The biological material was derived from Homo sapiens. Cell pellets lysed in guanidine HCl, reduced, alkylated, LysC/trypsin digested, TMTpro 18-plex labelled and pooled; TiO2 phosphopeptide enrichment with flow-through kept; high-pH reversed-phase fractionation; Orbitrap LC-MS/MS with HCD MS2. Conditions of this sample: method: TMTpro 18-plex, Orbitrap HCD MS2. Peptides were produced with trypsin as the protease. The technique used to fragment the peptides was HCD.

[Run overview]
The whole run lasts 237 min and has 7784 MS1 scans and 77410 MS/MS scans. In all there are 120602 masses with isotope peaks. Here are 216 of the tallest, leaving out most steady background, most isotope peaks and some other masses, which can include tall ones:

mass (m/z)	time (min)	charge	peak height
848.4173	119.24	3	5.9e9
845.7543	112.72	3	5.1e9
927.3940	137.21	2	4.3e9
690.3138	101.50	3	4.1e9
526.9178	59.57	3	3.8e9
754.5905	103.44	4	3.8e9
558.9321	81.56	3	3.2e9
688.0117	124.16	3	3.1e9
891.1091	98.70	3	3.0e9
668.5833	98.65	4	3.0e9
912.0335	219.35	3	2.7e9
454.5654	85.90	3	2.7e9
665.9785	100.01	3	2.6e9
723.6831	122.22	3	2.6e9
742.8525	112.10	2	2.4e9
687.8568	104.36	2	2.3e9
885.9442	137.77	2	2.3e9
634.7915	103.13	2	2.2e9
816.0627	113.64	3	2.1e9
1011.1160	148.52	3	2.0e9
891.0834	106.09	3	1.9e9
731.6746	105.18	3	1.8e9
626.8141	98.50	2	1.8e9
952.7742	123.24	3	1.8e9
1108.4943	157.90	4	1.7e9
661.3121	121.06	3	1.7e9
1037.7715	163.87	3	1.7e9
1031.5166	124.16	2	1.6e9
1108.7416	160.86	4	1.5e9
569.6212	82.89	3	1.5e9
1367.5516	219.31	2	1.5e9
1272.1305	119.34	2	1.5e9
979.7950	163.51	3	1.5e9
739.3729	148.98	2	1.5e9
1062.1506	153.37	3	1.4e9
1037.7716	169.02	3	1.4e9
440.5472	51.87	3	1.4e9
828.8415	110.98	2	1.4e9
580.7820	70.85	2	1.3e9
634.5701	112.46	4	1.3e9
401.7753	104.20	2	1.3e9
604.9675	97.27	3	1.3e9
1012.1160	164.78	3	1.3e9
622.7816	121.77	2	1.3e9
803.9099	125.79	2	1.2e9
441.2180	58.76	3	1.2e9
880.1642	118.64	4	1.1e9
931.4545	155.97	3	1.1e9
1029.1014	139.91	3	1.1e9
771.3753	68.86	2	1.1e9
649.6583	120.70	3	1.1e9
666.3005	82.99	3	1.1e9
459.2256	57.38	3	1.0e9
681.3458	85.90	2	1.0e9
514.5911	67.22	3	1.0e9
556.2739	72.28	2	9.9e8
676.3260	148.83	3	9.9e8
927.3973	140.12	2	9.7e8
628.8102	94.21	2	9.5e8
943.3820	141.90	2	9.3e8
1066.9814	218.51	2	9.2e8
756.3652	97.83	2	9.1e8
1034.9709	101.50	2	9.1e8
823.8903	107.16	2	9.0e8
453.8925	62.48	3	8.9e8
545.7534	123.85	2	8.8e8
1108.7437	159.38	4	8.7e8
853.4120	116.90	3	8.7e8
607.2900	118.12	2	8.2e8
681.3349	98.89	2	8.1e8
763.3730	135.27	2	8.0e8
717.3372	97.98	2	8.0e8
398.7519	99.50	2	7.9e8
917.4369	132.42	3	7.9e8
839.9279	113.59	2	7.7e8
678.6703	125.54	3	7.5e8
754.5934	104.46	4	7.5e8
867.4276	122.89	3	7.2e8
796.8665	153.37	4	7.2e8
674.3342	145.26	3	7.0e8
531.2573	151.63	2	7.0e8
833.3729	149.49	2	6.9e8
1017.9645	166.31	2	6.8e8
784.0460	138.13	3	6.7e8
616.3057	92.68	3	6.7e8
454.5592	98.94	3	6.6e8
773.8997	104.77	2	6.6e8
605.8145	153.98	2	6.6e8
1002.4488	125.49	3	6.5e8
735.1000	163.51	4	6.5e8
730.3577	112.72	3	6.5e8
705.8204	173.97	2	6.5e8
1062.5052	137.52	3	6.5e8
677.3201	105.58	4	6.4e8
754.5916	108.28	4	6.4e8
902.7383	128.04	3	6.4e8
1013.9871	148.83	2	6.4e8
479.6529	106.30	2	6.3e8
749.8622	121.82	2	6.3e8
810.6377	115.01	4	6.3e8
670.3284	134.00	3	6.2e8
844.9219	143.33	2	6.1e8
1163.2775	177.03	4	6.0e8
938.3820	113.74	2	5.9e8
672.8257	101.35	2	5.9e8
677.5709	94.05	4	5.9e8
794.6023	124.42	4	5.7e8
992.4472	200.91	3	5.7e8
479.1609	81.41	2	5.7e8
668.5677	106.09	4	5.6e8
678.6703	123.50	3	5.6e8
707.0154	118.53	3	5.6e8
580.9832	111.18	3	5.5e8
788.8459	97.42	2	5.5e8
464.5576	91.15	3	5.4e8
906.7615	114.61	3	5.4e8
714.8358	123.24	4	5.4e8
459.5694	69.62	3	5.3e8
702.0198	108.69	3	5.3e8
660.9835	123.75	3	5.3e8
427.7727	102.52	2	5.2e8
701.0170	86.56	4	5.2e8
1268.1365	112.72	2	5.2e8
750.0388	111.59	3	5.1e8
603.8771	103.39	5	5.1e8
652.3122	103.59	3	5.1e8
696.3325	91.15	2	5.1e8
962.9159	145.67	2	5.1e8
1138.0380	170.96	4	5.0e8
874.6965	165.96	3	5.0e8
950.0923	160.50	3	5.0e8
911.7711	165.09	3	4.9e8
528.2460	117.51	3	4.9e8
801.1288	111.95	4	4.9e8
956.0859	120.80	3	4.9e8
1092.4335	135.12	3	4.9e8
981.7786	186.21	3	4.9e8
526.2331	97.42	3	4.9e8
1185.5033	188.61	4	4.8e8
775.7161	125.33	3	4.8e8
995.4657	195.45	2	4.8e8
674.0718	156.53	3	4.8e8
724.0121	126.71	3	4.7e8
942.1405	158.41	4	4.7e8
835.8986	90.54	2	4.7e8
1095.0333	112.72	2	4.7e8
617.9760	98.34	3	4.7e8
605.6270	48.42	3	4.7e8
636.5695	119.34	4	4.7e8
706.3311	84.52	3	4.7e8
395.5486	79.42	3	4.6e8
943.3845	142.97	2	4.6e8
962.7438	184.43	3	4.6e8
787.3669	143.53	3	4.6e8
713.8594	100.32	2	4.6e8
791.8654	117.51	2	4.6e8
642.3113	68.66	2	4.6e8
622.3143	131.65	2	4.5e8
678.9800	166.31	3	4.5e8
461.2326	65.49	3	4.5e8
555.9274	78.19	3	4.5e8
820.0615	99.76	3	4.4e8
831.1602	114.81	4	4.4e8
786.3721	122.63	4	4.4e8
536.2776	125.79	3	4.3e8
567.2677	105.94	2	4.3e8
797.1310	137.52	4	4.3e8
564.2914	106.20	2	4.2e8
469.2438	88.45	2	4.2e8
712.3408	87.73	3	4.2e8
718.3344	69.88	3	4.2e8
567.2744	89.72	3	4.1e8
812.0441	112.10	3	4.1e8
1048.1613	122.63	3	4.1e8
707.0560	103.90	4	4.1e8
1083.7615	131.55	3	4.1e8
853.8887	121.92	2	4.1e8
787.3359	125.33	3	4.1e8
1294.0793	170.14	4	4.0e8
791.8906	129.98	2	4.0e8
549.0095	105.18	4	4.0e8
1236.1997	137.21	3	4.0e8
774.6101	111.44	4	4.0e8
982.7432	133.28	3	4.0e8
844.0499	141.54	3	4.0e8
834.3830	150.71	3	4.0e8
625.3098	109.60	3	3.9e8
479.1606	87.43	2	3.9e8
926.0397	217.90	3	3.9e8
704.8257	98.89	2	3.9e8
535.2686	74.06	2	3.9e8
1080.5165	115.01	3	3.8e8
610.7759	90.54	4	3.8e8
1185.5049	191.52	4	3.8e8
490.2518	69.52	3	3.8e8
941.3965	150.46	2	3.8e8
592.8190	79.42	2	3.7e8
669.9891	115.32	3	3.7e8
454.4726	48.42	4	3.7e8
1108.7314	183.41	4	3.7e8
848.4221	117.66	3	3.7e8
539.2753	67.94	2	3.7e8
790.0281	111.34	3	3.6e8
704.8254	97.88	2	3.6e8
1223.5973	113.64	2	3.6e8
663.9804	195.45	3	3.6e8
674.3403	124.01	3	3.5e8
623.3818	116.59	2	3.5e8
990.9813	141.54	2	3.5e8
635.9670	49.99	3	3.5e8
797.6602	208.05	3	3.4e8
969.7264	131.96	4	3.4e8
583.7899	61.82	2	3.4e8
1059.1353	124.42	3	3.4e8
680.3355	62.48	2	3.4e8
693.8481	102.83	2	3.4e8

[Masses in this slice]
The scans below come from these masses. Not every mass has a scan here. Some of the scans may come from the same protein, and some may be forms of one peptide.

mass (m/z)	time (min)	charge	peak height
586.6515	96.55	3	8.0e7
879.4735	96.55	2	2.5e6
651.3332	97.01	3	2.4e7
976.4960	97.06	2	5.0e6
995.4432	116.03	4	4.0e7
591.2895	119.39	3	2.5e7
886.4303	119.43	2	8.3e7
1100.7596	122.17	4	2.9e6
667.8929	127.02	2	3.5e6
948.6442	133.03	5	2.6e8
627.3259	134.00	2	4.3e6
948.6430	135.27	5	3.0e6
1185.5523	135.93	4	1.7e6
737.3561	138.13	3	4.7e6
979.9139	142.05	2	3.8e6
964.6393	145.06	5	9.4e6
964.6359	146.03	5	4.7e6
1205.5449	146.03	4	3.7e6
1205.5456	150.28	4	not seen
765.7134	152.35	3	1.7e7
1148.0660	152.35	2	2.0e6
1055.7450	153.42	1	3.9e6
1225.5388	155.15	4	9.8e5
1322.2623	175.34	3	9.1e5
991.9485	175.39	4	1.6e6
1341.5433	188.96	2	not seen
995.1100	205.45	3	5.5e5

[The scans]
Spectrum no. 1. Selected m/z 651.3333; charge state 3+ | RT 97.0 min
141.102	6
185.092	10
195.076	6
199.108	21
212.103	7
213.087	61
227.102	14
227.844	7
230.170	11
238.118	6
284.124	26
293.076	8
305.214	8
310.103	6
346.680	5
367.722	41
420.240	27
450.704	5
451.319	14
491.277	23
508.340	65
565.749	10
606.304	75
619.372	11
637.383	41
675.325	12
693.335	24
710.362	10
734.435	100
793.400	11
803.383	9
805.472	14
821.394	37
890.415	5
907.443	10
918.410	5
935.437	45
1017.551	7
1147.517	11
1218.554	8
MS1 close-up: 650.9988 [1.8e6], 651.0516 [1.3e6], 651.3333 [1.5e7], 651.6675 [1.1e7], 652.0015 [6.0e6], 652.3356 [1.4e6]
Interpreted peaks:
451.319	y1 +K(tmtpro)
508.340	y2 +G
637.383	y3 +E
734.435	y4 +P
367.722	y4^2+
805.472	y5 +A
1017.551	y7 +PD
420.240	b1 +(tmtpro)-D
491.277	b2 +A
606.304	b3 +D
693.335	b4 +S
821.394	b5 +Q
935.437	b6 +N
1147.517	b8 +PD
1218.554	b9 +A
619.372	y3-18
675.325	b4-18
803.383	b5-18
918.410	b6-17
793.400	a5
907.443	a6
185.092	int(PD-28)
199.108	int(PE-28)
212.103	int(NP)
213.087	int(PD)
227.102	int(PE)
284.124	int(PDA)
305.214	whole tag
Plausible peptides: {"(tmtpro)-DADSQNPDAPEGK(tmtpro)": 0.99}

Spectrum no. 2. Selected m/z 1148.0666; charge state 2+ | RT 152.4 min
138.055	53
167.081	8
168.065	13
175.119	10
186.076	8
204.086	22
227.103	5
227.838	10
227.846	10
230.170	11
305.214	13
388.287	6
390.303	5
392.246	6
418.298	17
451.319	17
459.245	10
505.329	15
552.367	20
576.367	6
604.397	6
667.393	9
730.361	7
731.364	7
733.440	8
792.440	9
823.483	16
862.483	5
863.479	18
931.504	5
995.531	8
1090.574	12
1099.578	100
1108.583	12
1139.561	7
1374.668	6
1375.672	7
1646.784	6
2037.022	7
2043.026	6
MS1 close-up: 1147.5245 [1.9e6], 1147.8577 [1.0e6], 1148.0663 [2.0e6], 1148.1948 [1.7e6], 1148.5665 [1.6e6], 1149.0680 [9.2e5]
Interpreted peaks:
451.319	y1 +K(tmtpro)
552.367	y2 +T
667.393	y3 +D
823.483	y5 +GV
995.531	y7 +GD
418.298	b1 +(tmtpro)-L
505.329	b2 +S
604.397	b3 +V
733.440	b4 +E
862.483	b5 +E
931.504	b6-98
1374.668	b11-98
390.303	a1
1139.561	parent-17^2+
305.214	whole tag
1375.672	b11-98 isotope
Plausible peptides: {"(tmtpro)-LSVEES(ph)EAAGDGVDTK(tmtpro)": 0.99}

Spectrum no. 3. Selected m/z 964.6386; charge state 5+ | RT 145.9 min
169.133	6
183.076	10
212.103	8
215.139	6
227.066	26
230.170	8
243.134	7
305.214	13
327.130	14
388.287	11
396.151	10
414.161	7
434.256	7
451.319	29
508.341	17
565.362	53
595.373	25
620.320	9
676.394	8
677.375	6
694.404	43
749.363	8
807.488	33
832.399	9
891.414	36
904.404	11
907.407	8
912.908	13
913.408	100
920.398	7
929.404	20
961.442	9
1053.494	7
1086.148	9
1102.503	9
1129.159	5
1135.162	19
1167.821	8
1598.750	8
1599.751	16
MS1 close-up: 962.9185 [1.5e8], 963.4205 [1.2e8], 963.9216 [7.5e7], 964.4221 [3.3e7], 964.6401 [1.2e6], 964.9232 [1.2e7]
Interpreted peaks:
451.319	y1 +K(tmtpro)
565.362	y2 +N
694.404	y3 +E
807.488	y4 +L
434.256	b1 +(tmtpro)-E
620.320	b3 +GE
749.363	b4 +E
676.394	y3-18
677.375	y3-17
832.399	b5-98
961.442	b6-98
327.130	int(PND)
305.214	whole tag
Plausible peptides: {"(tmtpro)-EGEET(ph)EGSEEDDK(tmtpro)ENDK(tmtpro)TEEM(ox)PNDS(ph)VLENK(tmtpro)": 0.30, "(tmtpro)-EGEETEGS(ph)EEDDK(tmtpro)ENDK(tmtpro)TEEM(ox)PNDS(ph)VLENK(tmtpro)": 0.25, "(tmtpro)-EGEET(ph)EGS(ph)EEDDK(tmtpro)ENDK(tmtpro)TEEM(ox)PNDSVLENK(tmtpro)": 0.20, "(tmtpro)-EGEET(ph)EGSEEDDK(tmtpro)ENDK(tmtpro)T(ph)EEM(ox)PNDSVLENK(tmtpro)": 0.05, "anything else": 0.20}
Localization is not certain.

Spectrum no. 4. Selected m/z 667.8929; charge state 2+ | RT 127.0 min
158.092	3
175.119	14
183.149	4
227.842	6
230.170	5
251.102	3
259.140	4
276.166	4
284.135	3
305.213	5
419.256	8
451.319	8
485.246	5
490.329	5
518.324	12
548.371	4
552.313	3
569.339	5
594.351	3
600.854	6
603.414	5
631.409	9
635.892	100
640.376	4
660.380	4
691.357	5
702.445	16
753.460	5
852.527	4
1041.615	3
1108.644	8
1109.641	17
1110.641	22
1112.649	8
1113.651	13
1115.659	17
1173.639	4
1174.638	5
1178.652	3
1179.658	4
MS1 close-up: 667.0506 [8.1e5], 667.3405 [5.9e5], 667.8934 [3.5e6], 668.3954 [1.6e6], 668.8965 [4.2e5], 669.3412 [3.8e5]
Interpreted peaks:
175.119	y1 +R
276.166	y2 +T
419.256	b1 +(tmtpro)-N
518.324	b2 +V
631.409	b3 +I
702.445	b4 +A
158.092	y1-17
259.140	y2-17
569.339	y5-64
640.376	y6-64
753.460	y7-64
852.527	y8-64
1041.615	b7-18
490.329	a2
603.414	a3
635.892	parent-64^2+
305.213	whole tag
Plausible peptides: {"(tmtpro)-NVIAPLM(ox)TR": 0.99}

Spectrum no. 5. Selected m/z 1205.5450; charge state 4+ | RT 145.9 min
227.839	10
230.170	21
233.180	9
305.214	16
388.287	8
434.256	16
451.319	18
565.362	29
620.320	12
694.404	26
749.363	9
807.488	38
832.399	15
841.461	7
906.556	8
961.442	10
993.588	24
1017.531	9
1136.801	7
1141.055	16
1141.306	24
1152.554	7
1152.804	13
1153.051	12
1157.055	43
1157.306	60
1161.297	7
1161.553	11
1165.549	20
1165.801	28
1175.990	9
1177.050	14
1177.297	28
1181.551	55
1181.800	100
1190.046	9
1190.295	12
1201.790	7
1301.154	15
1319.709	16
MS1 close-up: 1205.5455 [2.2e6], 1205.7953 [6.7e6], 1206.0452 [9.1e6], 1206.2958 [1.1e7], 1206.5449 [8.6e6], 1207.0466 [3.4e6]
Interpreted peaks:
451.319	y1 +K(tmtpro)
565.362	y2 +N
694.404	y3 +E
807.488	y4 +L
906.556	y5 +V
993.588	y6 +S
1319.709	y9 +PND
434.256	b1 +(tmtpro)-E
620.320	b3 +GE
749.363	b4 +E
832.399	b5-98
961.442	b6-98
305.214	whole tag
Plausible peptides: {"(tmtpro)-EGEET(ph)EGS(ph)EEDDK(tmtpro)ENDK(tmtpro)TEEM(ox)PNDSVLENK(tmtpro)": 0.50, "(tmtpro)-EGEET(ph)EGSEEDDK(tmtpro)ENDK(tmtpro)T(ph)EEM(ox)PNDSVLENK(tmtpro)": 0.20, "(tmtpro)-EGEETEGS(ph)EEDDK(tmtpro)ENDK(tmtpro)T(ph)EEM(ox)PNDSVLENK(tmtpro)": 0.15}
Localization is not certain.

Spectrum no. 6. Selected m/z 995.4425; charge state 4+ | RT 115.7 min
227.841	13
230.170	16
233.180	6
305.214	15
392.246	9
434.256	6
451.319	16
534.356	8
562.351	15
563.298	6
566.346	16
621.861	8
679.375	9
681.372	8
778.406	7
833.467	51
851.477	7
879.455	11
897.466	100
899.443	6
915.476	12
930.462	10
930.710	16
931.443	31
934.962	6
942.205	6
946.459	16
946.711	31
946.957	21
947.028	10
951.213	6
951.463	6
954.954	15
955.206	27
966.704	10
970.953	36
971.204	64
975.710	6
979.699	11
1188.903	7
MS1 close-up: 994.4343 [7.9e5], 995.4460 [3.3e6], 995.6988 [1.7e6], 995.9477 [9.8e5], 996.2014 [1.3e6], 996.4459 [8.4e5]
Interpreted peaks:
451.319	y1 +K(tmtpro)
566.346	y2 +D
681.372	y3 +N(deam)
621.861	y5^2+ +K(tmtpro)E
679.375	y6^2+ +D
434.256	b1 +(tmtpro)-E
563.298	b2 +E
899.443	b10-98^2+
970.953	parent-98^4+
305.214	whole tag
971.204	parent-98^4+ isotope
Plausible peptides: {"(tmtpro)-EEQM(ox)K(tmtpro)EGEET(ph)EGS(ph)EEDDK(tmtpro)EN(deam)DK(tmtpro)": 0.70, "anything else": 0.30}

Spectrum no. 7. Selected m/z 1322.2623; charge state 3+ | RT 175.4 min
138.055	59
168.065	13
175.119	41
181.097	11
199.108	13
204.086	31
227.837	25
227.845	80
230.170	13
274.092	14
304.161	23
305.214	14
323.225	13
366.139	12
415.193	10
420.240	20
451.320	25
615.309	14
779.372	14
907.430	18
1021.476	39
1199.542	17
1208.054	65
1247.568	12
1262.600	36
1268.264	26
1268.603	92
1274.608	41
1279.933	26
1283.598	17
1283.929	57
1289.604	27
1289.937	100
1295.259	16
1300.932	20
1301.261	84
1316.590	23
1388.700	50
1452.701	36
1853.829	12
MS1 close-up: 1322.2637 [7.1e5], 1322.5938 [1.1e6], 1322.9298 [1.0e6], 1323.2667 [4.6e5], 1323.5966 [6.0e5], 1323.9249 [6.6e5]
Interpreted peaks:
175.119	y1 +R
304.161	y2 +E
1452.701	y12
420.240	b1 +(tmtpro)-D
779.372	b4 +TEE
907.430	b5 +Q
1021.476	b6 +N
1247.568	b8 +PE
415.193	y3-18
615.309	y5-64
1388.700	y12-64
1208.054	b18-98^2+
1289.604	parent-98^3+
1300.932	parent-64^3+
1316.590	parent-17^3+
305.214	whole tag
1289.937	parent-98^3+ isotope
1301.261	parent-64^3+ isotope
Plausible peptides: {"(tmtpro)-DTEEQNPETVNWEDRPST(ph)PTILGYEVM(ox)EER": 0.75, "(tmtpro)-DTEEQNPETVNWEDRPS(ph)TPTILGYEVM(ox)EER": 0.10, "anything else": 0.15}
Localization is not certain.

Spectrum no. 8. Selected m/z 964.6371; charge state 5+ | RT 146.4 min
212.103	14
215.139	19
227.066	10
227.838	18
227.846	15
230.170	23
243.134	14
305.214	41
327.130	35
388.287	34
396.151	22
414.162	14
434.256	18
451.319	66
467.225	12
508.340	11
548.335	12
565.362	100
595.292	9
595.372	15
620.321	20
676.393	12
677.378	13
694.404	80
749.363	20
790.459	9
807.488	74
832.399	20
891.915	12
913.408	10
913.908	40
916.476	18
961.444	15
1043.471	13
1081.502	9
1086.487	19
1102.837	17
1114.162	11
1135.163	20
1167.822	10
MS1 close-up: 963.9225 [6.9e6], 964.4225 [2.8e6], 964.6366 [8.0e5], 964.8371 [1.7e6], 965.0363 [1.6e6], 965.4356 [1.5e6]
Interpreted peaks:
451.319	y1 +K(tmtpro)
565.362	y2 +N
694.404	y3 +E
807.488	y4 +L
434.256	b1 +(tmtpro)-E
620.321	b3 +GE
749.363	b4 +E
548.335	y2-17
676.393	y3-18
677.378	y3-17
790.459	y4-17
832.399	b5-18
961.444	b6-18
212.103	int(PN)
215.139	int(LE-28)
243.134	int(LE)
327.130	int(PND)
305.214	whole tag
Plausible peptides: {"(tmtpro)-EGEETEGS(ph)EEDDK(tmtpro)ENDK(tmtpro)TEEM(ox)PNDS(ph)VLENK(tmtpro)": 0.15, "(tmtpro)-EGEET(ph)EGSEEDDK(tmtpro)ENDK(tmtpro)TEEM(ox)PNDS(ph)VLENK(tmtpro)": 0.15, "(tmtpro)-EGEET(ph)EGS(ph)EEDDK(tmtpro)ENDK(tmtpro)TEEM(ox)PNDSVLENK(tmtpro)": 0.10, "(tmtpro)-EGEETEGS(ph)EEDDK(tmtpro)ENDK(tmtpro)T(ph)EEM(ox)PNDSVLENK(tmtpro)": 0.05, "anything else": 0.55}
Localization is not certain.

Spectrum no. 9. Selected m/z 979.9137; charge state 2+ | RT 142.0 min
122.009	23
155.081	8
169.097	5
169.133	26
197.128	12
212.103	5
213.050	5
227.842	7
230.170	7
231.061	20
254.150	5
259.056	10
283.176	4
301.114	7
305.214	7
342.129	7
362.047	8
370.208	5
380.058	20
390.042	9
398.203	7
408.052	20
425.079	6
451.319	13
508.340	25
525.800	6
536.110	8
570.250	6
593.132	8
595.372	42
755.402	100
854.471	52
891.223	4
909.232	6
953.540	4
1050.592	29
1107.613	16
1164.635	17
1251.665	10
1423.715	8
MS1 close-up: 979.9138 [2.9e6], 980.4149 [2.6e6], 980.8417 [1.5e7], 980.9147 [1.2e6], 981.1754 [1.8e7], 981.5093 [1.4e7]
Interpreted peaks: none made
Plausible peptides: unidentified

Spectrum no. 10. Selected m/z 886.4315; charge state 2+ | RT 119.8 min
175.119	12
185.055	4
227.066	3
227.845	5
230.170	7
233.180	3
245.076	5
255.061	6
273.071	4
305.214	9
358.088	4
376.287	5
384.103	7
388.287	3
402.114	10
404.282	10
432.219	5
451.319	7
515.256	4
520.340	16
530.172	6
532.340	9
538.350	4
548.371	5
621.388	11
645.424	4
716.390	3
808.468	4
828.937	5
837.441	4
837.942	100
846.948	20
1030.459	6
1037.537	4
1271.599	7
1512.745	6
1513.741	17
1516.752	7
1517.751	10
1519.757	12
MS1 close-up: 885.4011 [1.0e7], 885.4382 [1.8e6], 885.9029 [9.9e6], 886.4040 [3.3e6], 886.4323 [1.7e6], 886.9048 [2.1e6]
Interpreted peaks:
175.119	y1 +R
432.219	y3 +QE
404.282	b1 +(tmtpro)-V
532.340	b2 +Q
645.424	b3 +I
515.256	y4-98
376.287	a1
837.441	parent-98^2+
305.214	whole tag
Plausible peptides: {"(tmtpro)-VQIAANEET(ph)QER": 0.90}

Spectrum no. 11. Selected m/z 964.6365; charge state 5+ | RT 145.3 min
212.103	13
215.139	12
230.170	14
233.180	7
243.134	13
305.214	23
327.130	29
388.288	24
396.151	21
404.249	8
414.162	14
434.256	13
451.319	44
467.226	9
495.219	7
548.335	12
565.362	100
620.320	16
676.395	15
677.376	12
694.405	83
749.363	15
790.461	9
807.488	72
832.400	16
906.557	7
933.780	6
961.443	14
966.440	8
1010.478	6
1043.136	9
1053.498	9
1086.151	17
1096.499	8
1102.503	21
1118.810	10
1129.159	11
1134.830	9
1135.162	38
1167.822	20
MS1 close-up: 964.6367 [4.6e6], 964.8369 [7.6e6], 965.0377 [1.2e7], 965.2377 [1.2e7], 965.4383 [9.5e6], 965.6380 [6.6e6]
Interpreted peaks:
451.319	y1 +K(tmtpro)
565.362	y2 +N
694.405	y3 +E
807.488	y4 +L
404.249	y4^2+
906.557	y5 +V
434.256	b1 +(tmtpro)-E
620.320	b3 +GE
749.363	b4 +E
548.335	y2-17
676.395	y3-18
677.376	y3-17
790.461	y4-17
832.400	b5-18
961.443	b6-18
212.103	int(PN)
215.139	int(LE-28)
243.134	int(LE)
327.130	int(PND)
305.214	whole tag
Plausible peptides: {"(tmtpro)-EGEETEGS(ph)EEDDK(tmtpro)ENDK(tmtpro)TEEM(ox)PNDS(ph)VLENK(tmtpro)": 0.25, "(tmtpro)-EGEET(ph)EGSEEDDK(tmtpro)ENDK(tmtpro)TEEM(ox)PNDS(ph)VLENK(tmtpro)": 0.20, "(tmtpro)-EGEET(ph)EGS(ph)EEDDK(tmtpro)ENDK(tmtpro)TEEM(ox)PNDSVLENK(tmtpro)": 0.20, "(tmtpro)-EGEETEGS(ph)EEDDK(tmtpro)ENDK(tmtpro)T(ph)EEM(ox)PNDSVLENK(tmtpro)": 0.10, "anything else": 0.25}
Localization is not certain.

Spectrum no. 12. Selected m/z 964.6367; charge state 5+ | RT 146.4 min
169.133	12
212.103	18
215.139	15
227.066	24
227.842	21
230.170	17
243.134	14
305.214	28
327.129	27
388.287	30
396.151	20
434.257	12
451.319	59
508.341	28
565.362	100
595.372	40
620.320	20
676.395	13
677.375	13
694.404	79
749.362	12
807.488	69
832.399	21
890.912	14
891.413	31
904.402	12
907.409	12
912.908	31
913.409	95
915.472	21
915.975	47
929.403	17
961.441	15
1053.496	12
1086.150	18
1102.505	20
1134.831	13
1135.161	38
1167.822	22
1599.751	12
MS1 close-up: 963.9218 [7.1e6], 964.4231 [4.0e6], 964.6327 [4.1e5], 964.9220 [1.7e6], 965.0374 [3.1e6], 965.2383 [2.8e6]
Interpreted peaks:
451.319	y1 +K(tmtpro)
565.362	y2 +N
694.404	y3 +E
807.488	y4 +L
434.257	b1 +(tmtpro)-E
620.320	b3 +GE
749.362	b4 +E
676.395	y3-18
677.375	y3-17
832.399	b5-98
961.441	b6-98
327.129	int(PND)
305.214	whole tag
Plausible peptides: {"(tmtpro)-EGEET(ph)EGSEEDDK(tmtpro)ENDK(tmtpro)TEEM(ox)PNDS(ph)VLENK(tmtpro)": 0.25, "(tmtpro)-EGEETEGS(ph)EEDDK(tmtpro)ENDK(tmtpro)TEEM(ox)PNDS(ph)VLENK(tmtpro)": 0.25, "(tmtpro)-EGEET(ph)EGS(ph)EEDDK(tmtpro)ENDK(tmtpro)TEEM(ox)PNDSVLENK(tmtpro)": 0.15, "(tmtpro)-EGEET(ph)EGSEEDDK(tmtpro)ENDK(tmtpro)T(ph)EEM(ox)PNDSVLENK(tmtpro)": 0.05, "anything else": 0.30}
Localization is not certain.

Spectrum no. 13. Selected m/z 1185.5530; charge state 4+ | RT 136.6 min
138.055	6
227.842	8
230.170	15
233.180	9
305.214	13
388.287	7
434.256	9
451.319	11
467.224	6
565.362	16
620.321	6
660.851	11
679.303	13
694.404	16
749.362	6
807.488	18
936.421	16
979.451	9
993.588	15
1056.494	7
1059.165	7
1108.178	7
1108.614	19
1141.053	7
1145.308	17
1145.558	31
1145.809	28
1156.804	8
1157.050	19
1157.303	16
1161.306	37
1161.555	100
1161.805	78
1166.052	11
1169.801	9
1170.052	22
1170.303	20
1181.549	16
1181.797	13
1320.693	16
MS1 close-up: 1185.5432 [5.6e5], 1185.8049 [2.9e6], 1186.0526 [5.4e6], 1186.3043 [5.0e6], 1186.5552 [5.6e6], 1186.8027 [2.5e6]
Interpreted peaks:
451.319	y1 +K(tmtpro)
565.362	y2 +N
694.404	y3 +E
807.488	y4 +L
993.588	y6 +SV
1108.614	y7 +D
434.256	b1 +(tmtpro)-E
620.321	b3 +GE
749.362	b4 +E
979.451	b6 +TE
305.214	whole tag
Plausible peptides: {"(tmtpro)-EGEETEGS(ph)EEDDK(tmtpro)ENDK(tmtpro)TEEM(ox)PNDSVLENK(tmtpro)": 0.65, "(tmtpro)-EGEETEGSEEDDK(tmtpro)ENDK(tmtpro)T(ph)EEM(ox)PNDSVLENK(tmtpro)": 0.20, "anything else": 0.15}
Localization is not certain.

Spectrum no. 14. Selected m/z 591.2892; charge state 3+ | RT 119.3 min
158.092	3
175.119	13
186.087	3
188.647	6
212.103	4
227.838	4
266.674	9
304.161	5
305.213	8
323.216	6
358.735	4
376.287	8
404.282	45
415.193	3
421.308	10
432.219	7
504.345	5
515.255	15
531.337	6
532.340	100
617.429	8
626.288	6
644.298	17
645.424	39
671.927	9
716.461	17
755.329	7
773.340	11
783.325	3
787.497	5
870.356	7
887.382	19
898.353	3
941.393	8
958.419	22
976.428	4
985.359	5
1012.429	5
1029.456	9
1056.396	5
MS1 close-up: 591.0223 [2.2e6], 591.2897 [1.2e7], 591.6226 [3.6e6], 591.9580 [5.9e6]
Same neutral mass as scan 10, in a different charge state. Shared peaks include scan 10's b1, b2, b3, y1 and y3.
Interpreted peaks:
175.119	y1 +R
304.161	y2 +E
432.219	y3 +Q
985.359	y7
1056.396	y8 +A
404.282	b1 +(tmtpro)-V
532.340	b2 +Q
645.424	b3 +I
716.461	b4 +A
787.497	b5 +A
158.092	y1-17
415.193	y3-17
515.255	y4-98
644.298	y5-98
773.340	y6-98
887.382	y7-98
958.419	y8-98
1029.456	y9-98
376.287	a1
504.345	a2
617.429	a3
186.087	int(AN)
305.213	whole tag
Plausible peptides: {"(tmtpro)-VQIAANEET(ph)QER": 0.99}

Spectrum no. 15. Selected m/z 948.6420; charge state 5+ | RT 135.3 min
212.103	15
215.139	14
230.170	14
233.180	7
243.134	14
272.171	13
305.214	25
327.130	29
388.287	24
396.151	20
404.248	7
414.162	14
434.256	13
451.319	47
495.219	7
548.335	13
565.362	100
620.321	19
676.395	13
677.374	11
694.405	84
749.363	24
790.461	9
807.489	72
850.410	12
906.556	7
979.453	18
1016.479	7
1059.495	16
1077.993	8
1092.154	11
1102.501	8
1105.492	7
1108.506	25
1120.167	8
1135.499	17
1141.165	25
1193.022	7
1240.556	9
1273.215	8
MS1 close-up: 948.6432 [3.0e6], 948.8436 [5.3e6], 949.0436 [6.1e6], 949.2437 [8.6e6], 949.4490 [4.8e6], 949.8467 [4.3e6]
Interpreted peaks:
451.319	y1 +K(tmtpro)
565.362	y2 +N
694.405	y3 +E
807.489	y4 +L
404.248	y4^2+
906.556	y5 +V
434.256	b1 +(tmtpro)-E
620.321	b3 +GE
749.363	b4 +E
850.410	b5 +T
979.453	b6 +E
548.335	y2-17
676.395	y3-18
677.374	y3-17
790.461	y4-17
1105.492	b8-98
1077.993	b14-98^2+
212.103	int(PN)
215.139	int(LE-28)
243.134	int(LE)
327.130	int(PND)
414.162	int(PNDS)
305.214	whole tag
Plausible peptides: {"(tmtpro)-EGEETEGS(ph)EEDDK(tmtpro)ENDK(tmtpro)TEEM(ox)PNDSVLENK(tmtpro)": 0.65, "(tmtpro)-EGEETEGSEEDDK(tmtpro)ENDK(tmtpro)TEEM(ox)PNDS(ph)VLENK(tmtpro)": 0.15, "(tmtpro)-EGEETEGSEEDDK(tmtpro)ENDK(tmtpro)T(ph)EEM(ox)PNDSVLENK(tmtpro)": 0.05}
Localization is not certain.

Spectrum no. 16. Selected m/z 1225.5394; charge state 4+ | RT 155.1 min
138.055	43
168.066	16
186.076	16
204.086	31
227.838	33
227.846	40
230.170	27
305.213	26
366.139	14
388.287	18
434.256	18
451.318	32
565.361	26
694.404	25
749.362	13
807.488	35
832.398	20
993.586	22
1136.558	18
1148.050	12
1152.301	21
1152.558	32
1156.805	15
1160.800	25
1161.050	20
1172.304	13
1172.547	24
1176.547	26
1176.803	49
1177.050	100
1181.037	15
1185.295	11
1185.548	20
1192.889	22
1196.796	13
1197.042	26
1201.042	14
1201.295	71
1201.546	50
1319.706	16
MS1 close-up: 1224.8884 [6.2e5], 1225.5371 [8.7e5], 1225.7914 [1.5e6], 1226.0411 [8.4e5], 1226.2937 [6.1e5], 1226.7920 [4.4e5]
Interpreted peaks:
451.318	y1 +K(tmtpro)
565.361	y2 +N
694.404	y3 +E
807.488	y4 +L
993.586	y6 +SV
1319.706	y9 +PND
434.256	b1 +(tmtpro)-E
749.362	b4 +GEE
832.398	b5-98
1201.042	parent-98^4+
305.213	whole tag
1201.295	parent-98^4+ isotope
1201.546	parent-98^4+ 2nd isotope
Plausible peptides: {"(tmtpro)-EGEET(ph)EGS(ph)EEDDK(tmtpro)ENDK(tmtpro)T(ph)EEM(ox)PNDSVLENK(tmtpro)": 0.80, "anything else": 0.20}

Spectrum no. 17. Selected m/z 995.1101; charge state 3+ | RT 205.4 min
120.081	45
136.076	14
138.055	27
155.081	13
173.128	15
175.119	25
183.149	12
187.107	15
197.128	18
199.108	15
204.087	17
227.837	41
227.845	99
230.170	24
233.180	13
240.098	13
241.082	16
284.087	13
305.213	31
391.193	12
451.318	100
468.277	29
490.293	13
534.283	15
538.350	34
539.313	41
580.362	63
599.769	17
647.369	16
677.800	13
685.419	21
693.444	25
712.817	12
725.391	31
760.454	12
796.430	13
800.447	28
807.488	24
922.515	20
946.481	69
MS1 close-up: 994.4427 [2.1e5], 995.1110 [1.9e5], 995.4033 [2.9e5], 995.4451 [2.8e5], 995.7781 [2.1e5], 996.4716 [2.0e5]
Interpreted peaks:
451.318	y1 +K(tmtpro)
580.362	y2 +E
693.444	y3 +L
807.488	y4 +N
922.515	y5 +D
468.277	b1 +(tmtpro)-Y
539.313	b2 +A
725.391	b3 +W
796.430	b4 +A
136.076	imm(Y)
305.213	whole tag
Plausible peptides: {"(tmtpro)-YAWAS(ph)EEDDASS(ph)LTADNLEK(tmtpro)": 0.35, "(tmtpro)-YAWAS(ph)EEDDAS(ph)SLTADNLEK(tmtpro)": 0.25, "(tmtpro)-YAWAS(ph)EEDDASSLT(ph)ADNLEK(tmtpro)": 0.25, "anything else": 0.15}
Localization is not certain.

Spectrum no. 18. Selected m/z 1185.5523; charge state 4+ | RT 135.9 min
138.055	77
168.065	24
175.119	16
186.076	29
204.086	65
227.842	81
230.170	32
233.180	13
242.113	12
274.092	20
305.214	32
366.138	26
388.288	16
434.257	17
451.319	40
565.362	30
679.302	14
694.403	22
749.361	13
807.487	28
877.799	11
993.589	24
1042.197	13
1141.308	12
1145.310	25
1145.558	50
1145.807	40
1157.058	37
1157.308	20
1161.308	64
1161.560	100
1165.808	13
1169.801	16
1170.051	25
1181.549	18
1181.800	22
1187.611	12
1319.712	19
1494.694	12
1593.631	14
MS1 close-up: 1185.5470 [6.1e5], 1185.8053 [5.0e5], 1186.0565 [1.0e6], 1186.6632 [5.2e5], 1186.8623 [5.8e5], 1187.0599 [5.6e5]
Interpreted peaks:
451.319	y1 +K(tmtpro)
565.362	y2 +N
694.403	y3 +E
807.487	y4 +L
993.589	y6 +SV
1319.712	y9 +PND
434.257	b1 +(tmtpro)-E
749.361	b4 +GEE
1593.631	b12-98
305.214	whole tag
Plausible peptides: {"(tmtpro)-EGEET(ph)EGSEEDDK(tmtpro)ENDK(tmtpro)TEEM(ox)PNDSVLENK(tmtpro)": 0.60, "(tmtpro)-EGEETEGS(ph)EEDDK(tmtpro)ENDK(tmtpro)TEEM(ox)PNDSVLENK(tmtpro)": 0.25, "anything else": 0.15}
Localization is not certain.

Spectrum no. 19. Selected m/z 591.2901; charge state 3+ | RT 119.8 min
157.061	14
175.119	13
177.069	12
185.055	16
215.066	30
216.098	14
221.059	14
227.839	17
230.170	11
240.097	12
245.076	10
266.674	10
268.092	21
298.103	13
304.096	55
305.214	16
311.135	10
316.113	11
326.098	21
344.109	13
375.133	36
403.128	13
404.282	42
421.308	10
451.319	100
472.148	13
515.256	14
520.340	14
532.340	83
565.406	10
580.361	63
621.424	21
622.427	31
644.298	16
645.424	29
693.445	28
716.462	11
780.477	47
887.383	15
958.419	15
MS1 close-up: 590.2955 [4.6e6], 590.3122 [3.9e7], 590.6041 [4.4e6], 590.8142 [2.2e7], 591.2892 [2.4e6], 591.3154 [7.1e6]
The same neutral mass as scan 10, at another charge and at about the same time. Shared peaks include scan 10's b1, b2, b3 and y1.
Interpreted peaks:
175.119	y1 +R
404.282	b1 +(tmtpro)-V
532.340	b2 +Q
645.424	b3 +I
716.462	b4 +A
515.256	y4-98
644.298	y5-98
887.383	y7-98
958.419	y8-98
305.214	whole tag
Plausible peptides: {"(tmtpro)-VQIAANEET(ph)QER": 0.99}

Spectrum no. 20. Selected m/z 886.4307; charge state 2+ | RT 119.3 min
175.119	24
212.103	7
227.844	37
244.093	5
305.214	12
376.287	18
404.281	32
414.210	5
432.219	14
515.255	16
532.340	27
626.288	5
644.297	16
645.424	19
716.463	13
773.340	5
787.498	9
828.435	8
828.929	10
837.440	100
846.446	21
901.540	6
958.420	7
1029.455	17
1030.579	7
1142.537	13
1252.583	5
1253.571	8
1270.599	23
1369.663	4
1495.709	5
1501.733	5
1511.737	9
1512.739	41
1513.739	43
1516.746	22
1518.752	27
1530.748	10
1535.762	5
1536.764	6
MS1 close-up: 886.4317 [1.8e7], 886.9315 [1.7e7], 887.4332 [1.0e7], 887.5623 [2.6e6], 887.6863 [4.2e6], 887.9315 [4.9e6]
Same neutral mass as scan 14, at another charge and at about the same time. Shared peaks include scan 14's b1, b2, b3, b4, b5, y1 and y3.
Interpreted peaks:
175.119	y1 +R
432.219	y3 +QE
404.281	b1 +(tmtpro)-V
532.340	b2 +Q
645.424	b3 +I
716.463	b4 +A
787.498	b5 +A
901.540	b6 +N
1030.579	b7 +E
414.210	y3-18
515.255	y4-98
644.297	y5-98
773.340	y6-98
958.420	y8-98
1029.455	y9-98
1142.537	y10-98
1270.599	y11-98
376.287	a1
837.440	parent-98^2+
244.093	int(NE)
305.214	whole tag
Plausible peptides: {"(tmtpro)-VQIAANEET(ph)QER": 0.99}

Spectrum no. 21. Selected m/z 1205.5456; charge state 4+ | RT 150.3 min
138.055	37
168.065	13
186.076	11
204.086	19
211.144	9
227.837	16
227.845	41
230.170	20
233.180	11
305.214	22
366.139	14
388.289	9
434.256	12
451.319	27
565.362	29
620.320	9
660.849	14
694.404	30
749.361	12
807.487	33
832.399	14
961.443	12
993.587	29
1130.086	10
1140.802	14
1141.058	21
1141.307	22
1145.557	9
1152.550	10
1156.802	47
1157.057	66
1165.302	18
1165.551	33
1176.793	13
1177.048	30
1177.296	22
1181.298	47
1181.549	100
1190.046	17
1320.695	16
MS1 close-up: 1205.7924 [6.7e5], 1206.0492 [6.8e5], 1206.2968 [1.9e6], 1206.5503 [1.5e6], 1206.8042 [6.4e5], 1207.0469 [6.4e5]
Interpreted peaks:
451.319	y1 +K(tmtpro)
565.362	y2 +N
694.404	y3 +E
807.487	y4 +L
993.587	y6 +SV
434.256	b1 +(tmtpro)-E
620.320	b3 +GE
749.361	b4 +E
832.399	b5-98
961.443	b6-98
305.214	whole tag
Plausible peptides: {"(tmtpro)-EGEET(ph)EGS(ph)EEDDK(tmtpro)ENDK(tmtpro)TEEM(ox)PNDSVLENK(tmtpro)": 0.45, "(tmtpro)-EGEET(ph)EGSEEDDK(tmtpro)ENDK(tmtpro)T(ph)EEM(ox)PNDSVLENK(tmtpro)": 0.20, "(tmtpro)-EGEETEGS(ph)EEDDK(tmtpro)ENDK(tmtpro)T(ph)EEM(ox)PNDSVLENK(tmtpro)": 0.20, "anything else": 0.15}
Localization is not certain.

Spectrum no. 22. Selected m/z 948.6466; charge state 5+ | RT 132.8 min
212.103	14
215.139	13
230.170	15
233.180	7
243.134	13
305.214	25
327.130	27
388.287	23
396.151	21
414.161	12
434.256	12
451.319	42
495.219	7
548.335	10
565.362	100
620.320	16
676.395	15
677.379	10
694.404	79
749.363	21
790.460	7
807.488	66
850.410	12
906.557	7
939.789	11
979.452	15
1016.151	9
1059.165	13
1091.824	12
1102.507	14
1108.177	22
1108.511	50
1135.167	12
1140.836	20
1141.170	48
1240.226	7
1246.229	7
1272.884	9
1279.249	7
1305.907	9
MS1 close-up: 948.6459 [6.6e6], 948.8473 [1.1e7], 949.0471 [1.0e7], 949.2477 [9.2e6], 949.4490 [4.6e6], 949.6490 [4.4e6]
Interpreted peaks:
451.319	y1 +K(tmtpro)
565.362	y2 +N
694.404	y3 +E
807.488	y4 +L
906.557	y5 +V
434.256	b1 +(tmtpro)-E
620.320	b3 +GE
749.363	b4 +E
850.410	b5 +T
979.452	b6 +E
1091.824	b20^3+
1140.836	b21^3+ +M(ox)
548.335	y2-17
676.395	y3-18
677.379	y3-17
790.460	y4-17
212.103	int(PN)
215.139	int(LE-28)
243.134	int(LE)
327.130	int(PND)
414.161	int(PNDS)
305.214	whole tag
1141.170	b21^3+ isotope
Plausible peptides: {"(tmtpro)-EGEETEGS(ph)EEDDK(tmtpro)ENDK(tmtpro)TEEM(ox)PNDSVLENK(tmtpro)": 0.40, "(tmtpro)-EGEETEGSEEDDK(tmtpro)ENDK(tmtpro)TEEM(ox)PNDS(ph)VLENK(tmtpro)": 0.35, "(tmtpro)-EGEETEGSEEDDK(tmtpro)ENDK(tmtpro)T(ph)EEM(ox)PNDSVLENK(tmtpro)": 0.10}
Localization is not certain.

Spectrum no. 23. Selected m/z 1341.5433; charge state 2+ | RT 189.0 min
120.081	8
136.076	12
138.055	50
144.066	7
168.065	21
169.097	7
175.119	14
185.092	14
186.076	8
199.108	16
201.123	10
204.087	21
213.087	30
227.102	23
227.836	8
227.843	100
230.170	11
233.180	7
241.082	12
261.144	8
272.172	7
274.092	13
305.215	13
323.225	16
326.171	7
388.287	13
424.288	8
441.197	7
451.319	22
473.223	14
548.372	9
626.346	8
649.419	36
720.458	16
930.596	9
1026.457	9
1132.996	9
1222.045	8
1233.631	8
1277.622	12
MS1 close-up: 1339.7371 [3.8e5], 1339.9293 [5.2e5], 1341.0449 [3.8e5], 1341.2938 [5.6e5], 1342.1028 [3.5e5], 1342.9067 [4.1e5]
Interpreted peaks: none made
Plausible peptides: unassigned

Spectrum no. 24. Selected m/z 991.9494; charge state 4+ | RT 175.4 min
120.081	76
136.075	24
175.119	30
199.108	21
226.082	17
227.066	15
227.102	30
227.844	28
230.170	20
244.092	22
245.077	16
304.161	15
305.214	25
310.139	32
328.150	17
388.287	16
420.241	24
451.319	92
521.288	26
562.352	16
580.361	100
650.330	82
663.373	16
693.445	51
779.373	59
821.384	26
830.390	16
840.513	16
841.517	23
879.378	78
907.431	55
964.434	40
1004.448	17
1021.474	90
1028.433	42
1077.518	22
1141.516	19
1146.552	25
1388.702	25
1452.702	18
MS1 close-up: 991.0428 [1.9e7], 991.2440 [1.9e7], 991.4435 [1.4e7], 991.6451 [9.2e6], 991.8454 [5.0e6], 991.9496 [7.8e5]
Interpreted peaks:
175.119	y1 +R
304.161	y2 +E
1028.433	y8
1141.516	y9 +L
1452.702	y12 +PTI
420.241	b1 +(tmtpro)-D
521.288	b2 +T
650.330	b3 +E
779.373	b4 +E
907.431	b5 +Q
1021.474	b6 +N
964.434	y8-64
1077.518	y9-64
1388.702	y12-64
1004.448	b6-17
310.139	int(PET-18)
328.150	int(PET)
136.075	imm(Y)
305.214	whole tag
Plausible peptides: {"(tmtpro)-DTEEQNPETVNWEDRPST(ph)PTILGYEVM(ox)EER": 0.45, "(tmtpro)-DTEEQNPETVNWEDRPS(ph)TPTILGYEVM(ox)EER": 0.20, "(tmtpro)-DTEEQNPET(ph)VNWEDRPSTPTILGYEVM(ox)EER": 0.20}
Localization is not certain.

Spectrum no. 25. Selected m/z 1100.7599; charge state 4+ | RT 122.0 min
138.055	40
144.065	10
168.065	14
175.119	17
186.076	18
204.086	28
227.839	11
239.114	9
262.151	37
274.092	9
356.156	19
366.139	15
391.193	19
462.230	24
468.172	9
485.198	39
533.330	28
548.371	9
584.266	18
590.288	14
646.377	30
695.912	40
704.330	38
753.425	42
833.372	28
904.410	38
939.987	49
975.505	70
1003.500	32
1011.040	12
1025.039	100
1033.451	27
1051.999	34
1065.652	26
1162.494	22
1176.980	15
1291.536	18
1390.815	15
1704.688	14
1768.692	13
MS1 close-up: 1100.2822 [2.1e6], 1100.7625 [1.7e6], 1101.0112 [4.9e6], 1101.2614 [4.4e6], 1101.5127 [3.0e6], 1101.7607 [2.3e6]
Interpreted peaks:
175.119	y1 +R
262.151	y2 +S
391.193	y3 +E
462.230	y4 +A
590.288	y5 +Q
704.330	y6 +N
833.372	y7 +E
904.410	y8 +A
1033.451	y9 +E
1162.494	y10 +E
1291.536	y11 +E
1768.692	y15
1065.652	b4
533.330	b4^2+
646.377	b6^2+ +PE
1390.815	b7 +V
695.912	b7^2+
753.425	b8^2+ +N(deam)
939.987	b13^2+
975.505	b14^2+ +A
1025.039	b15^2+ +V
1704.688	y15-64
356.156	int(PSGN)
485.198	int(PSGNE)
584.266	int(PSGNEV)
Plausible peptides: {"(tmtpro)-AK(tmtpro)QEPEVN(deam)GGSGDAVPSGNEVSENM(ox)EEEAENQAESR": 0.98}

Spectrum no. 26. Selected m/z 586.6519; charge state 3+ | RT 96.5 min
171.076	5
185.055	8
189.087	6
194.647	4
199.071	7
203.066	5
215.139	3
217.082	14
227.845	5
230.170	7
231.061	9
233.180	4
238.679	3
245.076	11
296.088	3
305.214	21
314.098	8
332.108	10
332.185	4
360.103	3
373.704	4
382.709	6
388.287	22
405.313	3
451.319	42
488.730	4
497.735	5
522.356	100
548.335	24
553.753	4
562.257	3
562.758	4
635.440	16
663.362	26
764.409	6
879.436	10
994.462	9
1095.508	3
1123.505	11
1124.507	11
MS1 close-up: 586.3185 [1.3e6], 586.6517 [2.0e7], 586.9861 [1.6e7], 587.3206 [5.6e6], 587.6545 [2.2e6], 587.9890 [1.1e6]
Interpreted peaks:
451.319	y1 +K(tmtpro)
522.356	y2 +A
635.440	y3 +I
548.335	b2 +K(tmtpro)D
663.362	b3 +D
332.185	b3^2+
764.409	b4 +T
382.709	b4^2+
879.436	b5 +D
994.462	b6 +D
497.735	b6^2+
1123.505	b7 +E
562.257	b7^2+
373.704	b4-18^2+
488.730	b6-18^2+
405.313	a1
1095.508	a7
189.087	int(DT-28)
199.071	int(DT-18)
203.066	int(DD-28)
217.082	int(DT)
231.061	int(DD)
245.076	int(DE)
314.098	int(DDT-18)
332.108	int(DDT)
360.103	int(DDE)
305.214	whole tag
562.758	b7^2+ isotope
1124.507	b7 isotope
Plausible peptides: {"K(tmtpro)DDTDDEIAK(tmtpro)": 0.95}

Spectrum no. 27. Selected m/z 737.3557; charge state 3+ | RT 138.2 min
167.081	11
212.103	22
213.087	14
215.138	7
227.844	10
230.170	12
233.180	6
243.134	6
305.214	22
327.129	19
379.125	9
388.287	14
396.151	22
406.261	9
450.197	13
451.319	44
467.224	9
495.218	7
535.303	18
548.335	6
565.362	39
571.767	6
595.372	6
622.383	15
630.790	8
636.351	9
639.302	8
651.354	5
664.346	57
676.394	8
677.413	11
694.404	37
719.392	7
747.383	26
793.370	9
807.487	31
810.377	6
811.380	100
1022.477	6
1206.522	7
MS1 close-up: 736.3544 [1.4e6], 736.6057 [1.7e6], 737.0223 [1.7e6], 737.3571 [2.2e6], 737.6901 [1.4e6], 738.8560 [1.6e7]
Interpreted peaks:
451.319	y1 +K(tmtpro)
565.362	y2 +N
694.404	y3 +E
807.487	y4 +L
406.261	b1 +(tmtpro)-T
535.303	b2 +E
664.346	b3 +E
811.380	b4 +M(ox)
1022.477	b6 +PN
548.335	y2-17
676.394	y3-18
651.354	y9-98^2+
747.383	b4-64
793.370	b4-18
1206.522	b8-98
636.351	a3
212.103	int(PN)
215.138	int(LE-28)
243.134	int(LE)
327.129	int(PND)
305.214	whole tag
Plausible peptides: {"(tmtpro)-TEEM(ox)PNDS(ph)VLENK(tmtpro)": 0.99}

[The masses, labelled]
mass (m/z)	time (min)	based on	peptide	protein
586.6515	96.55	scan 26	K(tmtpro)DDTDDEIAK(tmtpro)	CANX
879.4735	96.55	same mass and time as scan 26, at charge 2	K(tmtpro)DDTDDEIAK(tmtpro)	CANX
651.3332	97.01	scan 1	(tmtpro)-DADSQNPDAPEGK(tmtpro)	COPA
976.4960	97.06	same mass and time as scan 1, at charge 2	(tmtpro)-DADSQNPDAPEGK(tmtpro)	COPA
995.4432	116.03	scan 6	(tmtpro)-EEQM(ox)K(tmtpro)EGEET(ph)EGS(ph)EEDDK(tmtpro)EN(deam)DK(tmtpro) (uncertain)	NASP, if the peptide is right
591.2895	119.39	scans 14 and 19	(tmtpro)-VQIAANEET(ph)QER	NASP
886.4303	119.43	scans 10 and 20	(tmtpro)-VQIAANEET(ph)QER	NASP
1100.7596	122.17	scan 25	(tmtpro)-AK(tmtpro)QEPEVN(deam)GGSGDAVPSGNEVSENM(ox)EEEAENQAESR	NASP
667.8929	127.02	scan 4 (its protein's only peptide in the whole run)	(tmtpro)-NVIAPLM(ox)TR	PLOD1 (rests on one peptide)
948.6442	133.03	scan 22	(tmtpro)-EGEETEGS(ph)EEDDK(tmtpro)ENDK(tmtpro)TEEM(ox)PNDSVLENK(tmtpro) (site uncertain)	NASP
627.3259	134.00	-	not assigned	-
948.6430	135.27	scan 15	(tmtpro)-EGEETEGS(ph)EEDDK(tmtpro)ENDK(tmtpro)TEEM(ox)PNDSVLENK(tmtpro) (site uncertain)	NASP
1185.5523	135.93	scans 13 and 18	(tmtpro)-EGEETEGS(ph)EEDDK(tmtpro)ENDK(tmtpro)TEEM(ox)PNDSVLENK(tmtpro) (site uncertain)	NASP
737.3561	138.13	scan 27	(tmtpro)-TEEM(ox)PNDS(ph)VLENK(tmtpro)	NASP
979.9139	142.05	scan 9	not assigned	-
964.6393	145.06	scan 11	(tmtpro)-EGEETEGS(ph)EEDDK(tmtpro)ENDK(tmtpro)TEEM(ox)PNDS(ph)VLENK(tmtpro) (only a guess)	NASP, if the peptide is right
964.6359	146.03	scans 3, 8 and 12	(tmtpro)-EGEET(ph)EGSEEDDK(tmtpro)ENDK(tmtpro)TEEM(ox)PNDS(ph)VLENK(tmtpro) (only a guess)	NASP, if the peptide is right
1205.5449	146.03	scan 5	(tmtpro)-EGEET(ph)EGS(ph)EEDDK(tmtpro)ENDK(tmtpro)TEEM(ox)PNDSVLENK(tmtpro) (site uncertain)	NASP
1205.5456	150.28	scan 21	(tmtpro)-EGEET(ph)EGS(ph)EEDDK(tmtpro)ENDK(tmtpro)TEEM(ox)PNDSVLENK(tmtpro) (site uncertain)	NASP
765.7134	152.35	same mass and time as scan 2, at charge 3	(tmtpro)-LSVEES(ph)EAAGDGVDTK(tmtpro)	NASP
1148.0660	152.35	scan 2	(tmtpro)-LSVEES(ph)EAAGDGVDTK(tmtpro)	NASP
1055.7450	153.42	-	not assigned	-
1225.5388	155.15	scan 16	(tmtpro)-EGEET(ph)EGS(ph)EEDDK(tmtpro)ENDK(tmtpro)T(ph)EEM(ox)PNDSVLENK(tmtpro) (uncertain)	NASP, if the peptide is right
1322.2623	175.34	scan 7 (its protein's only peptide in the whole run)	(tmtpro)-DTEEQNPETVNWEDRPST(ph)PTILGYEVM(ox)EER (site uncertain)	SNX16 (rests on one peptide)
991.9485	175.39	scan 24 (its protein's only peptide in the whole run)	(tmtpro)-DTEEQNPETVNWEDRPST(ph)PTILGYEVM(ox)EER (site uncertain)	SNX16 (rests on one peptide)
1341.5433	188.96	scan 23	not assigned	-
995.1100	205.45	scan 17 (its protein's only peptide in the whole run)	(tmtpro)-YAWAS(ph)EEDDASS(ph)LTADNLEK(tmtpro) (site uncertain)	CEP131 (rests on one peptide)

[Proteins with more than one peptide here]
- Scans 2, 5, 10, 13, 14, 15, 18, 19, 20, 21, 22, 25 and 27: 5 peptides of Nuclear autoantigenic sperm protein (NASP, P49321). These scans cover residues 427-442, 456-467, 473-502 and 735-770 of its 788 residues. Scans 3, 6, 8, 11, 12 and 16 may belong here too.